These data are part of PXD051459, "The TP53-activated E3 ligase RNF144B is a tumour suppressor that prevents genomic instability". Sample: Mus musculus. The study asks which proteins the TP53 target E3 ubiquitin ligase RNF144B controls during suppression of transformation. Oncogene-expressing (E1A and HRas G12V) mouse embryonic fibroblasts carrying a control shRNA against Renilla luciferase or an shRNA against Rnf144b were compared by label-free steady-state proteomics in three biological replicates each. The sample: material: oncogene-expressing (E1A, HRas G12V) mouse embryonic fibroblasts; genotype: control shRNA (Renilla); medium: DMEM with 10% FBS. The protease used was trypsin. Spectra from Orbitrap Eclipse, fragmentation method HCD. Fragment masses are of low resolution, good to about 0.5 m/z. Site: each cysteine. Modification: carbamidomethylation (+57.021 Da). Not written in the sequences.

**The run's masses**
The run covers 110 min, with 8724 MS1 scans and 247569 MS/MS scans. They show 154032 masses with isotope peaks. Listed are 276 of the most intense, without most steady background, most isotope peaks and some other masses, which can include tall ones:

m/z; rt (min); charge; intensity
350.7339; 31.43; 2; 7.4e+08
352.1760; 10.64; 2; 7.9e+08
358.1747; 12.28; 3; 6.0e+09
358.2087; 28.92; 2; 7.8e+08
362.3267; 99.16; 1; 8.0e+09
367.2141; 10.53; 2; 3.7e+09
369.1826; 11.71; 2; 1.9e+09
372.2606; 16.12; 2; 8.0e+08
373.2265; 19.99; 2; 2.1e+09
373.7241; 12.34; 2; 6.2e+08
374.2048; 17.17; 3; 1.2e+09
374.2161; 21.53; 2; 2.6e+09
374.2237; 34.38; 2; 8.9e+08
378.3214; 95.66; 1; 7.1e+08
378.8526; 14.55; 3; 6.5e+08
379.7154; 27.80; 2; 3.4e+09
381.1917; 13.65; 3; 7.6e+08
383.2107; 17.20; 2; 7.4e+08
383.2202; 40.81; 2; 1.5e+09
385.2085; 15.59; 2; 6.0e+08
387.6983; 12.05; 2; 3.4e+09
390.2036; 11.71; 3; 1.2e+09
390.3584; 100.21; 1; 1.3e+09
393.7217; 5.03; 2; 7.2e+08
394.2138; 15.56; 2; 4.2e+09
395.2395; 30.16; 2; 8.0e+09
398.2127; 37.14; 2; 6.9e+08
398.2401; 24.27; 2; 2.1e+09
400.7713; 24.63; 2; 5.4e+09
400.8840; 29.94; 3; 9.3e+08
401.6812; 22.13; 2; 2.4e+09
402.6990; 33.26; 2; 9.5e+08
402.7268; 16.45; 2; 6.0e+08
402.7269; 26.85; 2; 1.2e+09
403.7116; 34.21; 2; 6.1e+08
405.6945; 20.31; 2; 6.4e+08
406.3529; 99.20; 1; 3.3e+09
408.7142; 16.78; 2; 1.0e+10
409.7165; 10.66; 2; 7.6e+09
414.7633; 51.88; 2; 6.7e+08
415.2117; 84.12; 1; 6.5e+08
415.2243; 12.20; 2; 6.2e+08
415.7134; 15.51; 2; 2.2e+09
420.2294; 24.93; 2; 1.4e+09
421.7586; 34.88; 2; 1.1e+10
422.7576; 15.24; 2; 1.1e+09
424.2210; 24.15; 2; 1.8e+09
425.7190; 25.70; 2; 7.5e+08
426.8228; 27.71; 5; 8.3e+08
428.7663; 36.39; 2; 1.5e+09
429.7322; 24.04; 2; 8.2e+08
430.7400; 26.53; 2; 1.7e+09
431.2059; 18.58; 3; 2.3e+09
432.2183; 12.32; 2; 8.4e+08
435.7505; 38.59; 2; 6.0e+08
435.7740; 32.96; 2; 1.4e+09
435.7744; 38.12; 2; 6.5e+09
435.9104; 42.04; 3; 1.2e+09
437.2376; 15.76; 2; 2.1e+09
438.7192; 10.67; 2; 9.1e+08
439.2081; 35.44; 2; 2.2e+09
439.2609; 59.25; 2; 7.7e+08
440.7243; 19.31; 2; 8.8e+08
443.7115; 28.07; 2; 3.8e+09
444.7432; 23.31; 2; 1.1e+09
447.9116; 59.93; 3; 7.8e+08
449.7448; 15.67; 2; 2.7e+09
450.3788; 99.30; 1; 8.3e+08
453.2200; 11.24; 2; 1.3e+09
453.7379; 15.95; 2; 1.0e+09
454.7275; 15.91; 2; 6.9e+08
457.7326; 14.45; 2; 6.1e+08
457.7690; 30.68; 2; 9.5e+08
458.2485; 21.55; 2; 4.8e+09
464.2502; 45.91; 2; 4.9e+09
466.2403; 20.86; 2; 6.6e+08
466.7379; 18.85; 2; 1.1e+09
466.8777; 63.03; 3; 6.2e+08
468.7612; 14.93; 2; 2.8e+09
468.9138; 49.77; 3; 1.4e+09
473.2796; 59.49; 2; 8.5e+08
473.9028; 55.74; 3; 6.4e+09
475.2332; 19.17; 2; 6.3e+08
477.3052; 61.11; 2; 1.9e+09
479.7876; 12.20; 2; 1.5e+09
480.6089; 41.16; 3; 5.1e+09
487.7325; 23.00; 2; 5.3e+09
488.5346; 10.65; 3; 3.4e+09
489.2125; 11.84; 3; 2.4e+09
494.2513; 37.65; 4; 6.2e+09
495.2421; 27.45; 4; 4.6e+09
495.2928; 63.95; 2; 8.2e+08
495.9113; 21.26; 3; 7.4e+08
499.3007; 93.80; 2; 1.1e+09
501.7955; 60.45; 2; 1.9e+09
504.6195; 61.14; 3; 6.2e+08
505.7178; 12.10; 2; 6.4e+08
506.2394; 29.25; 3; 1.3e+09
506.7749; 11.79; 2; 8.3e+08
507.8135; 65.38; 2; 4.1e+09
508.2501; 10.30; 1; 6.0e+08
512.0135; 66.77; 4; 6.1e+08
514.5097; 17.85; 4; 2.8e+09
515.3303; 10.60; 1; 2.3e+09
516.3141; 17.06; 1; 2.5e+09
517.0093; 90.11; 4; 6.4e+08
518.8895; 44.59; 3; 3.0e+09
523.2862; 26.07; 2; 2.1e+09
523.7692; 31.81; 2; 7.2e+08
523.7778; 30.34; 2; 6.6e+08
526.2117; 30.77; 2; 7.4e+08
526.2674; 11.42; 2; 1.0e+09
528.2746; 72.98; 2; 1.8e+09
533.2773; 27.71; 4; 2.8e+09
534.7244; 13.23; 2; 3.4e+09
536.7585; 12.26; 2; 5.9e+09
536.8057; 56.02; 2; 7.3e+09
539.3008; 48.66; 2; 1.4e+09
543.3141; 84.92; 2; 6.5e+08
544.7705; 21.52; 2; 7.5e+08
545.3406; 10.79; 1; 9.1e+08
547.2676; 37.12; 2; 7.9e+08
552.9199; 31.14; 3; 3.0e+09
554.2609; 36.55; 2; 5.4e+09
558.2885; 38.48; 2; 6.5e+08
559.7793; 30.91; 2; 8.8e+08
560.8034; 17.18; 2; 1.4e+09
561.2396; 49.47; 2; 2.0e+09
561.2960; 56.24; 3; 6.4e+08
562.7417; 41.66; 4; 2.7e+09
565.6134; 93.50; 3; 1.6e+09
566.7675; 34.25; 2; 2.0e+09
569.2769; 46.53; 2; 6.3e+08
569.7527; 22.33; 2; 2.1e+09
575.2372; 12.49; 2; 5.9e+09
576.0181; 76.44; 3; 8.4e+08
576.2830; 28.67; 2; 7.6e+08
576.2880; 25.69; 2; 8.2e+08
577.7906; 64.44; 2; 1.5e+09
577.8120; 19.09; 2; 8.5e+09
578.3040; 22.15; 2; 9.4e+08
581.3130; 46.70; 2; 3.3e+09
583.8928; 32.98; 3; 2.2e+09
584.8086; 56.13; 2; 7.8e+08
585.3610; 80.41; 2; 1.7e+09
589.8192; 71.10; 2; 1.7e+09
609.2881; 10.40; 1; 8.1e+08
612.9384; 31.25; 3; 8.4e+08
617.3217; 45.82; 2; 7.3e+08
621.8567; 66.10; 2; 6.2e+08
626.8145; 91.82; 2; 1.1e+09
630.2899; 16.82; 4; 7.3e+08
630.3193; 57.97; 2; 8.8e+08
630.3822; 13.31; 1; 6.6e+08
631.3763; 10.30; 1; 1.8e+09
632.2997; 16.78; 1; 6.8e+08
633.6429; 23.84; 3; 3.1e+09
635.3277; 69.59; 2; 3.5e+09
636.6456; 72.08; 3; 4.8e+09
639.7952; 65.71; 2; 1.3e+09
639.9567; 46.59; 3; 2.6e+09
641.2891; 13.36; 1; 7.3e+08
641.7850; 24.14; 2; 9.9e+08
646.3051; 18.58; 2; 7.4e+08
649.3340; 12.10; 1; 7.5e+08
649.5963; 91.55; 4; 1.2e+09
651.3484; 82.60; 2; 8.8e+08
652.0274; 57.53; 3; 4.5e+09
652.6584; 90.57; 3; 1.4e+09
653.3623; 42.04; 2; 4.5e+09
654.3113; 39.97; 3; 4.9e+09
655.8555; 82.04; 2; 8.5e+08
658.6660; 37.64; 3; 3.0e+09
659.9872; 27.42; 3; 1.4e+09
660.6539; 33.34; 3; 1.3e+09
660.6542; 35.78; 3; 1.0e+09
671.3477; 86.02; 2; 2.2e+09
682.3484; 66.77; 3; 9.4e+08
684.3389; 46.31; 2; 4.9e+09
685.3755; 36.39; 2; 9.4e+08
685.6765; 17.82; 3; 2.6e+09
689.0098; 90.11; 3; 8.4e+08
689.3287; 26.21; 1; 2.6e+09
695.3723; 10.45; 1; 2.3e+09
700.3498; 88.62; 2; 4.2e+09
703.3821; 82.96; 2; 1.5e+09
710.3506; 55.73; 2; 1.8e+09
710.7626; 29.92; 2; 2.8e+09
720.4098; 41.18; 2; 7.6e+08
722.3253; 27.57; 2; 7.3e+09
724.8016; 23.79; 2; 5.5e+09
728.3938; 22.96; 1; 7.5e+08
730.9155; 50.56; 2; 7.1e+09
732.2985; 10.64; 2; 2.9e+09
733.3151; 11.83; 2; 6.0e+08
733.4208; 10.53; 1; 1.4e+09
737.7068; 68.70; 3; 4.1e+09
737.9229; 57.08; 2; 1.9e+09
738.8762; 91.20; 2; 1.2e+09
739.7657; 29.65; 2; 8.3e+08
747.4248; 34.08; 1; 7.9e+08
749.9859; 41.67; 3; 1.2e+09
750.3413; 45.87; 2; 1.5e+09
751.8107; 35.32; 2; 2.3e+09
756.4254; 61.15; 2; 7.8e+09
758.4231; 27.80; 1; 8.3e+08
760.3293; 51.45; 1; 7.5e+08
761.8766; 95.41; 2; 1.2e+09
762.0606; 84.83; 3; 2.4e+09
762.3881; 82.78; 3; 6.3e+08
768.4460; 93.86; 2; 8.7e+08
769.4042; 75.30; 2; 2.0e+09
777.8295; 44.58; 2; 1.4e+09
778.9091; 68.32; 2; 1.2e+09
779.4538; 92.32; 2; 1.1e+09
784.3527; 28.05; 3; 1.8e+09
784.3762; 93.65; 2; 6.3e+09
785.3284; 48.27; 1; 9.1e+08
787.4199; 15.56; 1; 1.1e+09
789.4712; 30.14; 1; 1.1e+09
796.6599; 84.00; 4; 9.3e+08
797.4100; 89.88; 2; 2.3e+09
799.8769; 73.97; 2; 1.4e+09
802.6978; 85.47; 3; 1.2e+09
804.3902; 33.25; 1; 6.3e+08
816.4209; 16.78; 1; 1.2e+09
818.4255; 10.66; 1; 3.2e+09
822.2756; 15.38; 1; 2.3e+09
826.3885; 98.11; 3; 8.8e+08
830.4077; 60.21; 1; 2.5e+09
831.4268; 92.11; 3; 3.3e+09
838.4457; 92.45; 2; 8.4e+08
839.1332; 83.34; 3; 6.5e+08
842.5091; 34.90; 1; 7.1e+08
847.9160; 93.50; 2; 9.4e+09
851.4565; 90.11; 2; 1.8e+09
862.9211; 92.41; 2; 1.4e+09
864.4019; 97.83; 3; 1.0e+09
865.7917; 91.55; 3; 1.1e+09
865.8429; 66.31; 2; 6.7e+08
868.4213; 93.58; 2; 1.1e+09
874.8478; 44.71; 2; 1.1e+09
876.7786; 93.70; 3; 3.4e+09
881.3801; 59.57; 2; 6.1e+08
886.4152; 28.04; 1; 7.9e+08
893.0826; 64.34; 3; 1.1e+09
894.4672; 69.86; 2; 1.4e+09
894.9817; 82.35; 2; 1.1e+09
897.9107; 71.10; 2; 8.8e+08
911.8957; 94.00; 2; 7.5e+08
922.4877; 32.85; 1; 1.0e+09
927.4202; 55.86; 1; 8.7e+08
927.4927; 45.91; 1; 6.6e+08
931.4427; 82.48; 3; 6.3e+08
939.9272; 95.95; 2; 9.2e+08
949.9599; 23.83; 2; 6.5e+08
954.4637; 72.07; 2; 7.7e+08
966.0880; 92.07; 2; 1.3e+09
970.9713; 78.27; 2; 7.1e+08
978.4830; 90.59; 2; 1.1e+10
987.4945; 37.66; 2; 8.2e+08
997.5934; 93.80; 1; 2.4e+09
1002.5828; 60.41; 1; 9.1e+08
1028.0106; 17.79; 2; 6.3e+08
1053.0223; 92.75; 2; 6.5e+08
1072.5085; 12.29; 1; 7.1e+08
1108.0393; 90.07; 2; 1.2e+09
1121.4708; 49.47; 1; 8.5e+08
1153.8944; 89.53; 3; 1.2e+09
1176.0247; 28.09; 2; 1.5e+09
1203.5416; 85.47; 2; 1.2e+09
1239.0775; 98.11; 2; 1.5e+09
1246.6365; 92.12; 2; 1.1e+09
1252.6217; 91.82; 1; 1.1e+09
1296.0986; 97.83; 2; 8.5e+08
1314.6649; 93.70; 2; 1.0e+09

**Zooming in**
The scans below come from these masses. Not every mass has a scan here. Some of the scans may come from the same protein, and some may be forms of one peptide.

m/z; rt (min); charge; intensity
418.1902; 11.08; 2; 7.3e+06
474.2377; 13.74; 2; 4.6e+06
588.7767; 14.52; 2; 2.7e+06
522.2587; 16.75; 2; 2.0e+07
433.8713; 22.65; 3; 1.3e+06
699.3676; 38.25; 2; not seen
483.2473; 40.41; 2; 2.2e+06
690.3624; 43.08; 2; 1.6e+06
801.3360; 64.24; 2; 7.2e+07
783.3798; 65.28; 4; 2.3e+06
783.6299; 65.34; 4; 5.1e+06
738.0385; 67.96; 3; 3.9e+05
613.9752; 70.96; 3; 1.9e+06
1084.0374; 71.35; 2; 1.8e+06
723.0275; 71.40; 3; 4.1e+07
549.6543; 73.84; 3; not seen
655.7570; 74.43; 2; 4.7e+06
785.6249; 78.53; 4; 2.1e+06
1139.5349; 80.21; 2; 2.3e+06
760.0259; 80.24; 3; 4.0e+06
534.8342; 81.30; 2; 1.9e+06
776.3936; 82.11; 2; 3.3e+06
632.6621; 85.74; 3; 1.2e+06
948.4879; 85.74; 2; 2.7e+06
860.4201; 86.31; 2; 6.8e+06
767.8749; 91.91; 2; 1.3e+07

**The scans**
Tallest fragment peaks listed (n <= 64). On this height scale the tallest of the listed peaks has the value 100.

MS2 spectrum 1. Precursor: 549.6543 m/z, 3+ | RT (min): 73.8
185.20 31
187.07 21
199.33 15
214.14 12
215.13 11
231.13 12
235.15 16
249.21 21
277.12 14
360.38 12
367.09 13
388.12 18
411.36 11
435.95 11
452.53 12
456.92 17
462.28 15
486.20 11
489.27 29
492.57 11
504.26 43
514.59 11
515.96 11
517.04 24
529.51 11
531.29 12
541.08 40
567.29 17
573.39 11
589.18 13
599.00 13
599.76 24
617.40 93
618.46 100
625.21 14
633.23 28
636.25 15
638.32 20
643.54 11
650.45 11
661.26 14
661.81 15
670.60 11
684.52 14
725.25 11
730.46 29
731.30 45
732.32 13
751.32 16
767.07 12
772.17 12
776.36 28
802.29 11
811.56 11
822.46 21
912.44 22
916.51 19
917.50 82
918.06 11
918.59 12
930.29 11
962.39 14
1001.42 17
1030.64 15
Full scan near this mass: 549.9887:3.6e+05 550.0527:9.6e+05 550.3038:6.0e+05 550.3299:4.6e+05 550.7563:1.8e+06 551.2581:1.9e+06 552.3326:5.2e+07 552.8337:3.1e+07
Annotation: y5 at 618.46 | b6 at 617.40 | y8 at 917.50 | y6 at 731.30 | b5 at 504.26 | b7 at 730.46 | b9 at 916.51 | b2 at 235.15 | y9 at 1030.64 | y6 iso1 at 732.32 | y12++ at 650.45 | y9++ at 515.96
Top hit: HPIGVLLN(deam)AITELQK, secure, 99%
Source protein: Protein MEMO1 (Memo1, Q91VH6)

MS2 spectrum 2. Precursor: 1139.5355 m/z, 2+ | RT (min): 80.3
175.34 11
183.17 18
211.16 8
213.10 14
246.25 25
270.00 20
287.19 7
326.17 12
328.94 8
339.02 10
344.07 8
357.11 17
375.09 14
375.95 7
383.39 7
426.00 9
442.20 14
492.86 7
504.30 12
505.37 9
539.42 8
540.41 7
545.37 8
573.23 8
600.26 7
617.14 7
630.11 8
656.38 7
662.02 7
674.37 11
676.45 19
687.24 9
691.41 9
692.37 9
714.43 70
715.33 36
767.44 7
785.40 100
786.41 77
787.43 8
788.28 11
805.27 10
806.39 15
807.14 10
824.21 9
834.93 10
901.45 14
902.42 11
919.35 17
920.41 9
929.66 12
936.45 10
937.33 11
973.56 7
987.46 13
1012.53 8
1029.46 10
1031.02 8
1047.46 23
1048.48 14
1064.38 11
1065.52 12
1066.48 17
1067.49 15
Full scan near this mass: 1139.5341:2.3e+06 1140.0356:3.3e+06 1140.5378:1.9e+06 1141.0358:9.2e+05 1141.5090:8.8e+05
Annotation: y7 at 785.40 | y6 at 714.43 | y6 iso1 at 715.33 | y2 at 246.25 | b10 at 1047.46 | a7 at 676.45 | a2 at 183.17 | y3-H2O at 357.11 | y10-H2O at 1066.48 | b9 at 919.35 | y10-H2O iso1 at 1067.49 | y3 at 375.09 | b10 iso1 at 1048.48 | b9-H2O at 901.45 | a5 at 442.20 | y9 at 987.46 | y4 at 504.30 | b3 at 326.17 | y1 at 175.34 | b8 at 805.27 | b10-H2O at 1029.46 | b9 iso1 at 920.41 | b2 at 211.16 | b6-H2O at 539.42 | b4 at 383.39 | y5 at 617.14 | y7-H2O at 767.44 | y5-NH3 at 600.26
Top hit: LPDGSSFTNQFPSDAPLEEAR, secure, 99%
Source protein: UBX domain-containing protein 4 (Ubxn4, A0A0R4J078)

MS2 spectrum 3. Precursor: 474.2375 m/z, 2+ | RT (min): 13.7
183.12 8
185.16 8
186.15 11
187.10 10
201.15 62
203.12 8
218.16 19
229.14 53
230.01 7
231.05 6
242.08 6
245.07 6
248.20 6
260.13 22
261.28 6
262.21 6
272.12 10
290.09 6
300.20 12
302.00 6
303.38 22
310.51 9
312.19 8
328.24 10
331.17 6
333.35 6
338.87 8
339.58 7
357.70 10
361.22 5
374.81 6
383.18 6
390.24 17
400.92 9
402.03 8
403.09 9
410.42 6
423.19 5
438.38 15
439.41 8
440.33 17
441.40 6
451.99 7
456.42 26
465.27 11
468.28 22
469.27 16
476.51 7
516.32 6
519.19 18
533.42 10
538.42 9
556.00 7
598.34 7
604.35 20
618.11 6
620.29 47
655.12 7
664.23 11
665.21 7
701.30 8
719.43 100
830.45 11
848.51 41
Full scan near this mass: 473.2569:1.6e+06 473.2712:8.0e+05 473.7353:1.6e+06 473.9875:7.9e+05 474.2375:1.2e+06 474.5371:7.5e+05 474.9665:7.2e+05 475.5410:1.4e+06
Annotation: y7 at 719.43 | a2 at 201.15 | b2 at 229.14 | y6 at 620.29 | y8 at 848.51 | y5++ at 260.13 | y2 at 218.16 | y5 at 519.19 | y4 at 390.24 | a3 at 300.20 | precursor-H2O++ at 465.27 | y8-H2O at 830.45 | b3 at 328.24 | y3 at 333.35
Top hit: VEVTEGDAK, secure, 99%
Source protein: PHD finger protein 3 (Phf3, B2RQG2)

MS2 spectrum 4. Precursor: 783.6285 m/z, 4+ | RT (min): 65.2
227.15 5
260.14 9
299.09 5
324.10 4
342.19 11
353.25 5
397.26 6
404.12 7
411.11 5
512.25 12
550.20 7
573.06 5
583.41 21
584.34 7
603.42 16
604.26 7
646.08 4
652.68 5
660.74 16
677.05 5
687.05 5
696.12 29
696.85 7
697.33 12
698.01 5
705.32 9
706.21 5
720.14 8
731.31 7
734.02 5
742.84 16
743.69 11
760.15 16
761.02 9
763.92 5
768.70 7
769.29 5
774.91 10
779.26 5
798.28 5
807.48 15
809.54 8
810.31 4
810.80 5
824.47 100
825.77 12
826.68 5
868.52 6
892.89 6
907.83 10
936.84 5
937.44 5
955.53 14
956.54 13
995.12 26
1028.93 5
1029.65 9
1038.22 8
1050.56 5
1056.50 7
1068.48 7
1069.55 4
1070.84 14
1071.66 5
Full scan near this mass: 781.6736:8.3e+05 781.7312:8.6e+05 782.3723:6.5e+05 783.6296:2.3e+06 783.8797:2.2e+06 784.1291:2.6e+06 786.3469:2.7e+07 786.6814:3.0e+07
Annotation: y7 at 824.47 | y5 at 583.41 | y13++ at 742.84 | b9++ at 603.42 | b12++ at 760.15 | y8 at 955.53 | y4 at 512.25 | b5 at 705.32 | y2 at 260.14 | y21+++ at 809.54 | b8 at 1068.48 | y5 iso1 at 584.34 | y9 at 1056.50 | y3 at 397.26 | b6 at 868.52 | b5++ at 353.25 | b5 iso1 at 706.21 | a2 at 299.09 | b8-H2O at 1050.56 | b8 iso1 at 1069.55
Top hit: YYQHLYSIHLAEQPEDSTMQLADHIK with an M+1 precursor, probable, 85%
Source protein: Dynactin subunit 1 (Dctn1, O08788)

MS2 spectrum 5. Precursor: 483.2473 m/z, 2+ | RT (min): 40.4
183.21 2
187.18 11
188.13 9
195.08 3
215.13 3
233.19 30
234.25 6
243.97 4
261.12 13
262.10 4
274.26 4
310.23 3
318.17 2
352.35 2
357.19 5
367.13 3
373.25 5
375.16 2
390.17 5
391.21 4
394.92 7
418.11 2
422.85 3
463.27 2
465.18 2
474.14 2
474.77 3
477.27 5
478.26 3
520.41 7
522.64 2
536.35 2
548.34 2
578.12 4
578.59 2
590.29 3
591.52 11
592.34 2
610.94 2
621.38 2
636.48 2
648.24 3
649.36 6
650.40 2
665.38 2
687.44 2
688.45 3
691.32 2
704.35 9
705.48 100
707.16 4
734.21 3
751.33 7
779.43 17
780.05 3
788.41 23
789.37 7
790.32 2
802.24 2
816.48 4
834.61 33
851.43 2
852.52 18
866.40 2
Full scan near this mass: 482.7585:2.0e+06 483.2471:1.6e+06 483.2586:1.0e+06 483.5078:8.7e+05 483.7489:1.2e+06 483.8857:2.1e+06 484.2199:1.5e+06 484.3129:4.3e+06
Annotation: y7 at 705.48 | y8 at 834.61 | a2 at 233.19 | b2 at 261.12 | y5 at 591.52 | y4 at 520.41 | b4-H2O at 357.19 | y3 at 373.25 | y8-H2O at 816.48 | y2 at 274.26 | y7-NH3 at 688.45 | y5 iso1 at 592.34 | b4 at 375.16 | b3 at 318.17
Top hit: MEGGAFVVR, secure, 99%
Source protein: CST complex subunit TEN1 (Ten1, Q9D7K2)

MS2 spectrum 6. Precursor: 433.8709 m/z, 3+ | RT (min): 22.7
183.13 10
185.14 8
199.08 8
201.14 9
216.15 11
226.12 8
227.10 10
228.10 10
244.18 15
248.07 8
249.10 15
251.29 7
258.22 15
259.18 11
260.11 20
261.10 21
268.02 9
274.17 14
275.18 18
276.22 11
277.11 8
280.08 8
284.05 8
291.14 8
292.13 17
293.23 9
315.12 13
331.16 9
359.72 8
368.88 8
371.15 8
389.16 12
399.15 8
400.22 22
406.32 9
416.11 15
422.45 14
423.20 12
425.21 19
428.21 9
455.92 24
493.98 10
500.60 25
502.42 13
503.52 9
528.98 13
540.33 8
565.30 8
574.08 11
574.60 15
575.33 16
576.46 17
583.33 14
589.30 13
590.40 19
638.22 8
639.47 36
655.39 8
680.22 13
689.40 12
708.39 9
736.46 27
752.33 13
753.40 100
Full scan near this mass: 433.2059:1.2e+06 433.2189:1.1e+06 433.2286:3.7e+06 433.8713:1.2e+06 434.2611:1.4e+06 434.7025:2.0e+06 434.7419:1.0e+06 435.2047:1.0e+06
Annotation: y5 at 639.47 | y8++ at 500.60 | y2 at 260.11 | b2 at 244.18 | y4 at 502.42 | y9++ at 528.98 | y3 at 389.16 | a2 at 216.15 | precursor-H2O+++ at 428.21 | b6++ at 331.16 | b2-H2O at 226.12 | b5++ at 251.29
Top hit: NEGAECHLELK, secure, 99%
Source protein: PHD finger protein 3 (Phf3, B2RQG2)

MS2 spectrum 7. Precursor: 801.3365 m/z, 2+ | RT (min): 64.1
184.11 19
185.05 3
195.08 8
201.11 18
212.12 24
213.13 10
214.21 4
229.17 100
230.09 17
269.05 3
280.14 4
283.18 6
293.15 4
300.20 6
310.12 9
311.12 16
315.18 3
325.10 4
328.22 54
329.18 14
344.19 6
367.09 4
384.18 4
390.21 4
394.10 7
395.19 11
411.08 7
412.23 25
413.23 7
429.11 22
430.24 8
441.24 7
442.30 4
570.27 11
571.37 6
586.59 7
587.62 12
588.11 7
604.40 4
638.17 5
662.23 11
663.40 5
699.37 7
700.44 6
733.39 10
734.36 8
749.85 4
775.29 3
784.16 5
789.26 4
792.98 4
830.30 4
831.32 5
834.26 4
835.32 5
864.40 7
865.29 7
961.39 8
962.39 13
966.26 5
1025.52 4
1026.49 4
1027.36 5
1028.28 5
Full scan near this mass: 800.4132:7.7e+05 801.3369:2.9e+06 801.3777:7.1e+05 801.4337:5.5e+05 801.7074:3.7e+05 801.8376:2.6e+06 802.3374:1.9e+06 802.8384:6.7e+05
Annotation: b2 at 229.17 | b3 at 328.22 | b4-NH3 at 412.23 | b2-NH3 at 212.12 | b4 at 429.11 | a2 at 201.11 | b3-NH3 at 311.12 | y9++ at 587.62 | y4 at 570.27 | y2 or b3-H2O at 310.12 | b4 iso1 at 430.24 | y7 at 961.39 | y5 at 699.37 | b4-NH3 iso1 at 413.23 | y3 at 441.24 | b4-H2O at 411.08 | a3 at 300.20 | y6 at 830.30 | y2-NH3 at 293.15
Top hit: NNVTPDMMEEMYK, secure, 99%
Source protein: Large ribosomal subunit protein uL18 (Rpl5, P47962)

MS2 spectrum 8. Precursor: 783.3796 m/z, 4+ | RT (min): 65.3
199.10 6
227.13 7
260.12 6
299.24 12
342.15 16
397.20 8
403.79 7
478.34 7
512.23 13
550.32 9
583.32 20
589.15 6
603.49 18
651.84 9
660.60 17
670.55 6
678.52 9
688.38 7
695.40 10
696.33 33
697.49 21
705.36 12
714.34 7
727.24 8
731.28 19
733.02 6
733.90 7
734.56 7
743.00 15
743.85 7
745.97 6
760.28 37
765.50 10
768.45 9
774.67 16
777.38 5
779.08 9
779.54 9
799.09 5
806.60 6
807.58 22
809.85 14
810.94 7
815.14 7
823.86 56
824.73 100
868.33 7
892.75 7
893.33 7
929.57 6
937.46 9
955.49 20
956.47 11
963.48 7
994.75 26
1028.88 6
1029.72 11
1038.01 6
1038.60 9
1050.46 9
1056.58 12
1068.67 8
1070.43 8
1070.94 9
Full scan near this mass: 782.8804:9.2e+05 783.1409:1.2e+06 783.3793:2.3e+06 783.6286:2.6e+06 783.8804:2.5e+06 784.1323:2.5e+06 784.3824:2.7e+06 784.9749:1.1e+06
Annotation: b13++ at 823.86 | b12++ at 760.28 | y6 at 696.33 | b16++ at 994.75 | y5 at 583.32 | y8 or b7 at 955.49 | b9++ at 603.49 | y13++ at 743.00 | y4 at 512.23 | b5 at 705.36 | a2 at 299.24 | y9 at 1056.58 | b11++ at 695.40 | b8-H2O at 1050.46 | precursor-H2O++++ at 779.08 | y3 at 397.20 | b8 at 1068.67 | y17++ at 963.48 | b6 at 868.33 | y13-H2O++ at 733.90 | b17++ at 1038.01 | y3++ at 199.10 | y2 at 260.12
Top hit: YYQHLYSIHLAEQPEDSTMQLADHIK, secure, 99%
Source protein: Dynactin subunit 1 (Dctn1, O08788)

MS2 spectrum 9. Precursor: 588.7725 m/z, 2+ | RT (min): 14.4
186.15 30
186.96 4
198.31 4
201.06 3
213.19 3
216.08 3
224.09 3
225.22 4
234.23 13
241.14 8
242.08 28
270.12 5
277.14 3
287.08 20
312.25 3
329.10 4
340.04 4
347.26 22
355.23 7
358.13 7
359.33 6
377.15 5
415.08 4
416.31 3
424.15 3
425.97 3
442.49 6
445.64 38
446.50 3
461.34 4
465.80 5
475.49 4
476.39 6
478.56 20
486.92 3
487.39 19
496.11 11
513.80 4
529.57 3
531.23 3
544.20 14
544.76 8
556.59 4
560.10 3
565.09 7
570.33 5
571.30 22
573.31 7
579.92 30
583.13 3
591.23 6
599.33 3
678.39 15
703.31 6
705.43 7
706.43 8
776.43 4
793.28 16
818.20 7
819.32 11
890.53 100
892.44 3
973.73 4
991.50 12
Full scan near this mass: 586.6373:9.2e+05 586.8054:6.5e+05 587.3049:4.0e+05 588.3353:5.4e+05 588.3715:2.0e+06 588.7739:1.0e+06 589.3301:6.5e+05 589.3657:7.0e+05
Annotation: y8 at 890.53 | y8++ at 445.64 | b2 at 186.15 | precursor-H2O++ at 579.92 | b3 at 287.08 | y9-H2O++ at 487.39 | y7 at 793.28 | y6 at 678.39 | y9 at 991.50 | y5-H2O at 573.31 | y4 at 476.39 | y3 at 377.15 | b3-NH3 at 270.12 | y7-NH3 at 776.43
Top hit: ANTPDSDVTEK, secure, 99%
Source protein: SWI/SNF-related matrix-associated actin-dependent regulator of chromatin subfamily A containing DEAD/H box 1 (Smarcad1, Q04692)

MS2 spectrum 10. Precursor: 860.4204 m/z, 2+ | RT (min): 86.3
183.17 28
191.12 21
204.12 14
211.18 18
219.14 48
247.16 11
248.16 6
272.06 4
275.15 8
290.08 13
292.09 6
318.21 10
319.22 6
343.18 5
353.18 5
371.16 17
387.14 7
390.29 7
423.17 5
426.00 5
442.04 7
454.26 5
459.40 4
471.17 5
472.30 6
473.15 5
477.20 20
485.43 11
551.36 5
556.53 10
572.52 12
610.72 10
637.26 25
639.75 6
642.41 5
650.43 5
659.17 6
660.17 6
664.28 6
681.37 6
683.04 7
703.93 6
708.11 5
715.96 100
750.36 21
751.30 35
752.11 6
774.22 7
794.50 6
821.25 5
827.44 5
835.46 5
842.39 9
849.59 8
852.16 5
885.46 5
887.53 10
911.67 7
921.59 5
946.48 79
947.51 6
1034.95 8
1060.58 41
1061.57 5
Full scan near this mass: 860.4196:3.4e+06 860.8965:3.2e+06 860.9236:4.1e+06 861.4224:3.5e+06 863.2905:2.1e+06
Annotation: y12++ at 715.96 | y8 at 946.48 | b2 at 219.14 | y9 at 1060.58 | y13++ at 751.30 | y5 at 637.26 | a2 at 191.12 | y6 at 750.36 | y4 at 477.20 | y2 at 204.12 | b3 at 290.08 | y10++ at 610.72 | b4 at 387.14 | y3 at 390.29 | b7 at 774.22 | y8 iso1 at 947.51 | a5 at 472.30 | y9 iso1 at 1061.57 | b6-H2O at 642.41 | b3-H2O at 272.06
Top hit: AFAPICNPVLCSWGK, secure, 99%
Source protein: S-formylglutathione hydrolase (Esd, Q9R0P3)

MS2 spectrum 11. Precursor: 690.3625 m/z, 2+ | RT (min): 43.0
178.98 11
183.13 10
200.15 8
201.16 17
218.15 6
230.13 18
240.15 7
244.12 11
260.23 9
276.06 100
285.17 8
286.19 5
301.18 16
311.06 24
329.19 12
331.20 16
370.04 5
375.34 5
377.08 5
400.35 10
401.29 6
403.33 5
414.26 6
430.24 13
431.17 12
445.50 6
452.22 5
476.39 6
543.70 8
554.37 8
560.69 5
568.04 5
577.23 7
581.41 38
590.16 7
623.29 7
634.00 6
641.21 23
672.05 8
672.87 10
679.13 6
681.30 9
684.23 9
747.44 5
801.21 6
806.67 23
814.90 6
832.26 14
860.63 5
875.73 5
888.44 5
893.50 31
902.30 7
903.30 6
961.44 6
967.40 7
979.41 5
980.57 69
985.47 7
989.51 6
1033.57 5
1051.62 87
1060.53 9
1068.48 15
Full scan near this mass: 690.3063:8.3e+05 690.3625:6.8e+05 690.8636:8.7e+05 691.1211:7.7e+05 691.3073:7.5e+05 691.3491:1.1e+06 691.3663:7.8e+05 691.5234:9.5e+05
Annotation: y10 at 1051.62 | y9 at 980.57 | y11-H2O++ at 581.41 | y8 at 893.50 | b3-H2O at 311.06 | y12++ at 641.21 | b2 at 201.16 | a3 at 301.18 | y3 at 331.20 | y4 at 430.24 | b3 at 329.19 | b2-H2O at 183.13 | b4 at 400.35 | precursor-H2O++ at 681.30 | y2 at 260.23 | y10-H2O at 1033.57
Top hit: VTQASSNN(deam)FVAIK, uncertain, 50%; alternatively VTQASSN(deam)NFVAIK, uncertain, 50%
The peaks do not settle the modification site.
Source protein: UBX domain-containing protein 4 (Ubxn4, A0A0R4J078)

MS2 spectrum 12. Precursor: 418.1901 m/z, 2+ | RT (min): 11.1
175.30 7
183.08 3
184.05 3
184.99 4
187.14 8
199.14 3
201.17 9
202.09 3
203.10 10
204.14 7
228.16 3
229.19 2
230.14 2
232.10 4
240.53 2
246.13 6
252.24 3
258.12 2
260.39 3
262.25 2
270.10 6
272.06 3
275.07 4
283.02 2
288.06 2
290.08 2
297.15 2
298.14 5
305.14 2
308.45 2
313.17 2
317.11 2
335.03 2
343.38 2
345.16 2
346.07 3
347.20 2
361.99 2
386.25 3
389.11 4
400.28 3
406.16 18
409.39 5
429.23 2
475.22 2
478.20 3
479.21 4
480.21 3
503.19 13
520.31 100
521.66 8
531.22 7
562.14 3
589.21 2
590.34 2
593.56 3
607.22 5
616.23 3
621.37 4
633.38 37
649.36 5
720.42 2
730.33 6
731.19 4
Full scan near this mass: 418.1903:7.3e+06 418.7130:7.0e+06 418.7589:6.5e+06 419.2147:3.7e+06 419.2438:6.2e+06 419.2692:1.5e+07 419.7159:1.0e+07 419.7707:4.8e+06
Annotation: y4 at 520.31 | y5 at 633.38 | y3 at 406.16 | y4-NH3 at 503.19 | b2 at 203.10 | y2 at 246.13 | b3-H2O at 298.14 | y2-H2O at 228.16 | y6 at 720.42
Top hit: DSINCAR, secure, 99%
Source protein: Ubiquitin carboxyl-terminal hydrolase 9X (Usp9x, P70398)

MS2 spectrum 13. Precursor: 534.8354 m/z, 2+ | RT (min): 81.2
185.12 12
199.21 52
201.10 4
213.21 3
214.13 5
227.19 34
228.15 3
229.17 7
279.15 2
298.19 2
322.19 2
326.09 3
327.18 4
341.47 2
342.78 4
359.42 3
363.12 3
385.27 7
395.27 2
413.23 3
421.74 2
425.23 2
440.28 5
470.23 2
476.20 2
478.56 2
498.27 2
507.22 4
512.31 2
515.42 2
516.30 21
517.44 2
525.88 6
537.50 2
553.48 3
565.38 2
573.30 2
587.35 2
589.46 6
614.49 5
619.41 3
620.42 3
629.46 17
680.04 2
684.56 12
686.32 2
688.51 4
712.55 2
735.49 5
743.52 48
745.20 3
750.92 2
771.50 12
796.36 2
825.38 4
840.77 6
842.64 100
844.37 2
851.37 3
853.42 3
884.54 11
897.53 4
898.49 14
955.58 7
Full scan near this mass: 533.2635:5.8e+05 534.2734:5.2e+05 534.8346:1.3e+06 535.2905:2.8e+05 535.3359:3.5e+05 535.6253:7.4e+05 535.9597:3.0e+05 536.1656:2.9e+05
Annotation: y7 at 842.64 | a2 at 199.21 | y6 at 743.52 | b2 at 227.19 | y4 at 516.30 | y5 at 629.46 | b6 at 684.56 | y3 at 385.27 | y2 at 229.17 | y8 at 955.58 | b4 at 440.28 | b5 at 553.48 | y4-H2O at 498.27 | a3 at 298.19 | y4 iso1 at 517.44
Top hit: LIVNLMRPL, secure, 99%
Source protein: Annexin A6 (Anxa6, P14824)

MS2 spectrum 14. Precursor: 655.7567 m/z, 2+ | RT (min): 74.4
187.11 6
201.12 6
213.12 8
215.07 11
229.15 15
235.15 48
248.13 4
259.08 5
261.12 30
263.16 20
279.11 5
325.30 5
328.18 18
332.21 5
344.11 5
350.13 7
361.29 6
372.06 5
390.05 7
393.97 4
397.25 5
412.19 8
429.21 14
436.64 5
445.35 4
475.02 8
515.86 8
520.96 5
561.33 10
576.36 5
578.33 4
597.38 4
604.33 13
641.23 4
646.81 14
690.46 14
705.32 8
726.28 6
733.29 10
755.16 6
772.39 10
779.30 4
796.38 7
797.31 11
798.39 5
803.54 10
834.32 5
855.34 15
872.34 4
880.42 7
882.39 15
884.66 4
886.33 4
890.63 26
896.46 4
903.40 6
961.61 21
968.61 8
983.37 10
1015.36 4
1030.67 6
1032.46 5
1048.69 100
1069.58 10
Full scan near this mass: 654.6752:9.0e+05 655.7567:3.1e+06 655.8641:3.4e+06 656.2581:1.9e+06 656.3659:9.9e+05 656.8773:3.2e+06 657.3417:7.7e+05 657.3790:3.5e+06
Compared with scan 7, this peptide measures about 291.16 Da lighter. Shared peaks include that scan's b2, b3 and b4. Moved by the same mass: scan 7's y4 to 279.11 (y2 here).
Annotation: y2-H2O at 261.12 | b3 at 328.18 | y7 at 882.39 | b2 at 229.15 | b4 at 429.21 | precursor-H2O++ at 646.81 | b7 at 772.39 | y8 at 983.37 | b4-NH3 at 412.19 | b8 at 903.40 | a2 at 201.12 | y2 at 279.11 | b9 at 1032.46 | b8-NH3 at 886.33 | b9-NH3 at 1015.36 | b6 at 641.23
Top hit: NNVTPDMMEEM, secure, 99%
Source protein: Large ribosomal subunit protein uL18 (Rpl5, P47962)

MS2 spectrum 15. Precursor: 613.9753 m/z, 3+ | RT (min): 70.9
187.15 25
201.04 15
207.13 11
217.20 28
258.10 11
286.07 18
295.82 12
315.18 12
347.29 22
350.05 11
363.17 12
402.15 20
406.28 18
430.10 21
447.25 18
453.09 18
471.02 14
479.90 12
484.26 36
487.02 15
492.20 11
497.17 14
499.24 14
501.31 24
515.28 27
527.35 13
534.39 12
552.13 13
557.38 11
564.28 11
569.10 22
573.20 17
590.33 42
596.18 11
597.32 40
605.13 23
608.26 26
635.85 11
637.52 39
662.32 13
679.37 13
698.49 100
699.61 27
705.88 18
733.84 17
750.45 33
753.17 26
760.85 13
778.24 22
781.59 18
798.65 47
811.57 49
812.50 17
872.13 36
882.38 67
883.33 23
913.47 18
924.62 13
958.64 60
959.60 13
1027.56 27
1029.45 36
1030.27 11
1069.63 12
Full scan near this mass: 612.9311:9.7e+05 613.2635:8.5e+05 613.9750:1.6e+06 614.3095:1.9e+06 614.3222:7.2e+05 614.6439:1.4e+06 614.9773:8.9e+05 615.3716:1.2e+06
Annotation: y6 at 698.49 | b7 at 882.38 | y8 at 958.64 | y7 at 811.57 | y13++ at 798.65 | b5 at 590.33 | y5 at 597.32 | b8 at 1029.45 | y14++ at 872.13 | y4 at 484.26 | a2 at 217.20 | y6 iso1 at 699.61 | b8++ at 515.28 | precursor-H2O+++ at 608.26 | b7 iso1 at 883.33 | y3 at 347.29 | y7++ at 406.28 | y11++ at 705.88 | y7 iso1 at 812.50 | y8-H2O++ or y11+++ at 471.02 | y8 iso1 at 959.60 | y8++ at 479.90 | b8 iso1 at 1030.27
Top hit: PFGQCYEFLTLHTVK, secure, 99%
Source protein: Ubiquitin carboxyl-terminal hydrolase 9X (Usp9x, P70398)

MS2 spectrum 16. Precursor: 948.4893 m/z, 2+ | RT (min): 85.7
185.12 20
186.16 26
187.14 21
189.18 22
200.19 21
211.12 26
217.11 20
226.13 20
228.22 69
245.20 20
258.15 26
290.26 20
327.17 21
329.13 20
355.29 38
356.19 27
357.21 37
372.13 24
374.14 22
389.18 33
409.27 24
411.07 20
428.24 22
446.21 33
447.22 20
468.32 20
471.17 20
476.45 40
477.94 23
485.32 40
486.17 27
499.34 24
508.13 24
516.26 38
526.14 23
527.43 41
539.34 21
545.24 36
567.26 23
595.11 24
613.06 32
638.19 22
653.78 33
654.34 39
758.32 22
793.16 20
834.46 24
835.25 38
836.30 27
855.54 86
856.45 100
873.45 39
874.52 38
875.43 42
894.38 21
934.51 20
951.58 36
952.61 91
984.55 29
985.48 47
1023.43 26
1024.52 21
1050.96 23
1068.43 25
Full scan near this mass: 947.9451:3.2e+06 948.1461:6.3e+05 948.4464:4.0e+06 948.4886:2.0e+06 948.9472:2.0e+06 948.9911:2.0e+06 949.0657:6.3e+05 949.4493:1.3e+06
Annotation: y7 at 855.54 | b2 at 228.22 | b4 at 485.32 | y4 at 516.26 | y14++ at 835.25 | b3 at 357.21 | y8 at 984.55 | b2-NH3 at 211.12 | b9-H2O at 1023.43 | y4-NH3 at 499.34 | b5-NH3 at 567.26 | b8-H2O at 894.38 | a2 at 200.19 | b4-NH3 at 468.32 | a3 at 329.13
Top hit: LNEQVAQEEPLEDLLR, probable, 90%
Source protein: Protein RRP5 homolog (Pdcd11, Q6NS46)

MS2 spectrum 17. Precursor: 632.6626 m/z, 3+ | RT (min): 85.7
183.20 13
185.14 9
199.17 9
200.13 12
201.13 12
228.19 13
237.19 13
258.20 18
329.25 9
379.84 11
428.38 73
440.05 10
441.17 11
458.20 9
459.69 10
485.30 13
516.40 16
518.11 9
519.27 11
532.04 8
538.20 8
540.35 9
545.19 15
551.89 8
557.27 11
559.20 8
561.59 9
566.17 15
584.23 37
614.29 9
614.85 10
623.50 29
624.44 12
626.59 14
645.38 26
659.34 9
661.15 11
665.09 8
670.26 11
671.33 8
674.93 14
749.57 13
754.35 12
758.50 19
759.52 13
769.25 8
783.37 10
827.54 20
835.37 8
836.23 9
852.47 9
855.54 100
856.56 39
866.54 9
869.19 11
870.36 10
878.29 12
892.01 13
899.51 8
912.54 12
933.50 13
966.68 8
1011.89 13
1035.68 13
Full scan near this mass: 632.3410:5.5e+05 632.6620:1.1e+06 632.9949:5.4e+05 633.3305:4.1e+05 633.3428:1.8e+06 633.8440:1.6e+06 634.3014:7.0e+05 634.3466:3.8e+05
Same neutral mass as scan 16, at another charge and at about the same time. Recurring here: scan 16's b2, b4, y4 and y7.
Annotation: y7 at 855.54 | y7++ at 428.38 | y7 iso1 at 856.56 | b5 at 584.23 | y5 at 645.38 | y6 at 758.50 | y4 at 516.40 | b11++ at 626.59 | b2 at 228.19 | b4 at 485.30 | y15++ at 892.01 | b8 at 912.54 | y9++ at 557.27 | b7 at 783.37 | a3 at 329.25
Top hit: LNEQVAQEEPLEDLLR, secure, 99%
Source protein: Protein RRP5 homolog (Pdcd11, Q6NS46)

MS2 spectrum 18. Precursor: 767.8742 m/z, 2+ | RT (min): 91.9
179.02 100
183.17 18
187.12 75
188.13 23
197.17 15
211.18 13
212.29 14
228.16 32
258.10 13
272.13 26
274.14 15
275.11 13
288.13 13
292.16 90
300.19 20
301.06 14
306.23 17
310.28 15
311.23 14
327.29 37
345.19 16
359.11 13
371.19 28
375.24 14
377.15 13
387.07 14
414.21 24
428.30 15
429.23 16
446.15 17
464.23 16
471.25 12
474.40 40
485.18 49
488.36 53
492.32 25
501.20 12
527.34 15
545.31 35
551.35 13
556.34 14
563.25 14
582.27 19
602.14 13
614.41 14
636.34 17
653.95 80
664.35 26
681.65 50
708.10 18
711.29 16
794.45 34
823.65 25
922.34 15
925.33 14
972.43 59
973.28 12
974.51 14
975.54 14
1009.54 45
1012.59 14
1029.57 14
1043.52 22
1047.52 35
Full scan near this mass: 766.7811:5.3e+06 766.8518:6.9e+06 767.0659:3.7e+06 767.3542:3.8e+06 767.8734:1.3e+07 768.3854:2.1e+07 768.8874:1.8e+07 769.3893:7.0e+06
Annotation: y1 at 179.02 | y2 at 292.16 | b2 at 187.12 | y8 at 972.43 | y4 at 488.36 | b6-H2O at 545.31 | b10 at 1047.52 | b5 at 492.32 | y9 at 1043.52 | b4 at 345.19 | a5 at 464.23 | b3 at 274.14 | b10-H2O at 1029.57 | b6 at 563.25 | y8 iso1 at 973.28
Top hit: SVSAFAPICNPVLC, secure, 99%
Source protein: S-formylglutathione hydrolase (Esd, Q9R0P3)

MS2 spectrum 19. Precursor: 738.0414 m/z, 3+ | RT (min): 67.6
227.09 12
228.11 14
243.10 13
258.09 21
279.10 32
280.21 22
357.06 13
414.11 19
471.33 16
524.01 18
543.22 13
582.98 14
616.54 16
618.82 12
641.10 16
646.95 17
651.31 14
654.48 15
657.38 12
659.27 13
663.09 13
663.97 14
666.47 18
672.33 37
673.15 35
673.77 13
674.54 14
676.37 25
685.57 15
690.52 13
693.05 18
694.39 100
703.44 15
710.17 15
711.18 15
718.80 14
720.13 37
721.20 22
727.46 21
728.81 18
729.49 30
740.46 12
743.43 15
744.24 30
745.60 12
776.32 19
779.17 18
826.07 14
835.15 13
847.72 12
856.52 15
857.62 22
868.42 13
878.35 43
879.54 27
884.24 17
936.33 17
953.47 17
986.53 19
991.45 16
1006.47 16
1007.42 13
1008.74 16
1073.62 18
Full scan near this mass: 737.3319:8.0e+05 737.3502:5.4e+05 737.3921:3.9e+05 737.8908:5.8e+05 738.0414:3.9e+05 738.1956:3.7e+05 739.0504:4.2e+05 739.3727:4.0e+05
Annotation: none made
Top hit: none found

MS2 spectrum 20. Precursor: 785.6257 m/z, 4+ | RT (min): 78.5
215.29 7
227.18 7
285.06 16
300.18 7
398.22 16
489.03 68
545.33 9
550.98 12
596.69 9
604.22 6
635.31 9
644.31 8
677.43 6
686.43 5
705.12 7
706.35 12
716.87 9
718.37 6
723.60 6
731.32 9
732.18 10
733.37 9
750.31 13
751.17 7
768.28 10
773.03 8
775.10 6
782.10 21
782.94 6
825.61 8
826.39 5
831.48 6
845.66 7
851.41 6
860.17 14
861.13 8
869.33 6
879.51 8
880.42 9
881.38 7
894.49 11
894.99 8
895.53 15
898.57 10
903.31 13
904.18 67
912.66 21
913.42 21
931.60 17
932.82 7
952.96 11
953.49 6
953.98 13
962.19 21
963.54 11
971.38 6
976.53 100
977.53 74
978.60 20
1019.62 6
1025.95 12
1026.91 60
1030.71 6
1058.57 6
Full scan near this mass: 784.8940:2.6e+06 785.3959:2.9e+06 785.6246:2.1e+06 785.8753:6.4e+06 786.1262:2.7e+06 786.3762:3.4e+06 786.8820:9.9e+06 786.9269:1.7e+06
Annotation: y8 at 976.53 | y8 iso1 at 977.53 | y8++ at 489.03 | y18++ at 1026.91 | b16++ at 912.66 | b17++ at 962.19 | b13++ at 782.10 | b3 at 398.22 | b2 at 285.06 | y6 at 750.31 | b18++ at 1025.95 | y5 at 635.31 | y9++ at 545.33 | b14++ at 825.61 | b13-H2O++ at 773.03 | y7 at 879.51 | y6 iso1 at 751.17
Top hit: FHIYN(deam)GTRPCESVSSSVQLPEDELFAR, probable, 90%
Source protein: Ubiquitin carboxyl-terminal hydrolase 9X (Usp9x, P70398)

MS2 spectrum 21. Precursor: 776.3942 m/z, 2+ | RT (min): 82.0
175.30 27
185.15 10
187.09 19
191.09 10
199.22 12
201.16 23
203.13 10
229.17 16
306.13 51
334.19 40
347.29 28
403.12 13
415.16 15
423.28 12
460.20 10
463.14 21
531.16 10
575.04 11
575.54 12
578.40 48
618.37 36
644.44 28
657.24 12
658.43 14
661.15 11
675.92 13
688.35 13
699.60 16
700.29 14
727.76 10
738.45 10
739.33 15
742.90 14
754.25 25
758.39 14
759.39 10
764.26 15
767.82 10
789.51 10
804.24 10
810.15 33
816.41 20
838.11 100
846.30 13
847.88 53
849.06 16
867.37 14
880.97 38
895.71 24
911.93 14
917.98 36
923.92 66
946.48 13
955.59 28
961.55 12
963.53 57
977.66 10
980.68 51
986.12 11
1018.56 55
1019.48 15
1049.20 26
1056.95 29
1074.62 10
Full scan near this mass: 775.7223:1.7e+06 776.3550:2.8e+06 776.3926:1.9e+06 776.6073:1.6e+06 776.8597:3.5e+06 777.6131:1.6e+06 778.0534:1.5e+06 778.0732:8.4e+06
Annotation: y8 at 963.53 | b3 at 347.29 | y1 at 175.30 | b2-H2O at 201.16 | y7 at 816.41 | y3 at 403.12 | y8-NH3 at 946.48 | y6 at 688.35 | a2 at 191.09 | b8 at 977.66 | b4 at 460.20 | y9-H2O at 1074.62
Top hit: FAQLEFQLGDVER, secure, 99%
Source protein: Protein RRP5 homolog (Pdcd11, Q6NS46)

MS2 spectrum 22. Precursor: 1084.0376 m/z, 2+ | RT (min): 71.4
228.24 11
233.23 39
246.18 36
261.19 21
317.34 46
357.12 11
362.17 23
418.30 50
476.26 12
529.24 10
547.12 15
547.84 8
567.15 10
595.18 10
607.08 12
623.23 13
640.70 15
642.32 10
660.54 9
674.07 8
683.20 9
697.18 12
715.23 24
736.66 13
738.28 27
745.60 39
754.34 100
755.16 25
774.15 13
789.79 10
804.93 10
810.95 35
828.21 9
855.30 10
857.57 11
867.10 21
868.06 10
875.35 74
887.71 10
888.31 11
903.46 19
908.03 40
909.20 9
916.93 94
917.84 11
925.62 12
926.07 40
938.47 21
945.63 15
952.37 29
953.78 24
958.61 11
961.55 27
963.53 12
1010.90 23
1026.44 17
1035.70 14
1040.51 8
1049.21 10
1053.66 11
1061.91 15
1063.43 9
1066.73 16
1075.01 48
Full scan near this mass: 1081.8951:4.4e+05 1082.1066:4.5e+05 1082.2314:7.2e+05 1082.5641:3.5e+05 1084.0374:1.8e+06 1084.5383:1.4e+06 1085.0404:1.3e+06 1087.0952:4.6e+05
Annotation: b13++ at 754.34 | b15++ at 875.35 | y4 at 418.30 | precursor-H2O++ at 1075.01 | y3 at 317.34 | b16++ at 926.07 | a2 at 233.23 | y2 at 246.18 | b14++ at 810.95 | b6 at 738.28 | b3 at 362.17 | b2 at 261.19 | b8 at 938.47 | y16++ at 903.46 | y18++ at 1035.70 | b5 at 623.23 | b4 at 476.26 | y9 at 958.61 | y2-H2O at 228.24 | y6 at 660.54
Top hit: PYTNFDAERDALNIETAVK, secure, 99%
Source protein: Annexin A2 (Anxa2, P07356)

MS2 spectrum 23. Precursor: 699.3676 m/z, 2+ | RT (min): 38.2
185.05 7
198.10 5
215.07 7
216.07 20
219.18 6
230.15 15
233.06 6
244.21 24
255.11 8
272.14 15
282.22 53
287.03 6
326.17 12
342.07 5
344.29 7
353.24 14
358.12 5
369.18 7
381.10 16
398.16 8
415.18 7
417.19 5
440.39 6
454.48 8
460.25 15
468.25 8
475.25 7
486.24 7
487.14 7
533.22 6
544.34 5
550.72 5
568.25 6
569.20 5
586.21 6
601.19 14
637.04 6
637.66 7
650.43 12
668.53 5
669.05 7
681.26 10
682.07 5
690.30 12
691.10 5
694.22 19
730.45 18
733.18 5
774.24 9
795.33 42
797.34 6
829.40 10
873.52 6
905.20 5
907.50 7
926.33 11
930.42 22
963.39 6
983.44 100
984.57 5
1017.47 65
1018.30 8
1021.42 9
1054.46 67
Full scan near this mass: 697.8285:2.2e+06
Annotation: y10 at 1017.47 | b3 at 282.22 | y2 at 244.21 | y9 at 930.42 | y7 at 730.45 | b4 at 381.10 | y6 at 601.19 | a4 at 353.24 | precursor-H2O++ at 690.30 | b7-H2O at 650.43 | y8 at 829.40 | b11-H2O at 1021.42 | y10 iso1 at 1018.30 | b5 at 468.25 | y4 at 487.14 | y8++ at 415.18 | a5 at 440.39 | b8 at 797.34 | y5 at 544.34 | y3-NH3 at 342.07 | b7 at 668.53
Top hit: PALVSTVEGGQDPK, secure, 99%
Source protein: Protein RRP5 homolog (Pdcd11, Q6NS46)

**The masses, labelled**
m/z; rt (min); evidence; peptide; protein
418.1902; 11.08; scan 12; DSINCAR; Usp9x
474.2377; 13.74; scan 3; VEVTEGDAK; Phf3
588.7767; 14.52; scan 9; ANTPDSDVTEK; Smarcad1
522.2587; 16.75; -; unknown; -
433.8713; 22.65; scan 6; NEGAECHLELK; Phf3
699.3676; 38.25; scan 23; PALVSTVEGGQDPK; Pdcd11
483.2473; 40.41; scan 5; MEGGAFVVR; Ten1
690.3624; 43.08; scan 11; VTQASSNN(deam)FVAIK (site uncertain); Ubxn4
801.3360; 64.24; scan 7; NNVTPDMMEEMYK; Rpl5
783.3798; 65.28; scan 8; YYQHLYSIHLAEQPEDSTMQLADHIK; Dctn1
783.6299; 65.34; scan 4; YYQHLYSIHLAEQPEDSTMQLADHIK with an M+1 precursor; Dctn1
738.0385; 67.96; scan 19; unknown; -
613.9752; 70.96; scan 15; PFGQCYEFLTLHTVK; Usp9x
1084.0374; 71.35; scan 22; PYTNFDAERDALNIETAVK; Anxa2
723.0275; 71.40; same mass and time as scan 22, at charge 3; PYTNFDAERDALNIETAVK; Anxa2
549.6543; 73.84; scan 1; HPIGVLLN(deam)AITELQK; Memo1
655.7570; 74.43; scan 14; NNVTPDMMEEM; Rpl5
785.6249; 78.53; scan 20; FHIYN(deam)GTRPCESVSSSVQLPEDELFAR; Usp9x
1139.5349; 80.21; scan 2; LPDGSSFTNQFPSDAPLEEAR; Ubxn4
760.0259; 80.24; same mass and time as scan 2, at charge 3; LPDGSSFTNQFPSDAPLEEAR; Ubxn4
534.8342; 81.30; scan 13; LIVNLMRPL; Anxa6
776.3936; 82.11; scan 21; FAQLEFQLGDVER; Pdcd11
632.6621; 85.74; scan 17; LNEQVAQEEPLEDLLR; Pdcd11
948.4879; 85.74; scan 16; LNEQVAQEEPLEDLLR; Pdcd11
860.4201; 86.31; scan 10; AFAPICNPVLCSWGK; Esd
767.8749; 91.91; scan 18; SVSAFAPICNPVLC; Esd

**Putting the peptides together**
- Scans 2 and 11: 2 peptides of UBX domain-containing protein 4 (Ubxn4, A0A0R4J078). These scans cover residues 45-57 and 324-344 of its 506 residues.
- Scans 3 and 6: 2 peptides of PHD finger protein 3 (Phf3, B2RQG2). These scans cover residues 355-365 and 1491-1499 of its 2025 residues.
- Scans 7 and 14: 2 peptides of Large ribosomal subunit protein uL18 (Rpl5, P47962). These scans cover residues 229-241 of its 297 residues.
- Scans 10 and 18: 2 peptides of S-formylglutathione hydrolase (Esd, Q9R0P3). These scans cover residues 168-185 of its 282 residues.
- Scans 12, 15 and 20: 3 peptides of Ubiquitin carboxyl-terminal hydrolase 9X (Usp9x, P70398). These scans cover residues 184-210, 258-272 and 838-844 of its 2559 residues.
- Scans 16, 17, 21 and 23: 3 peptides of Protein RRP5 homolog (Pdcd11, Q6NS46). These scans cover residues 123-138, 708-721 and 1758-1770 of its 1862 residues.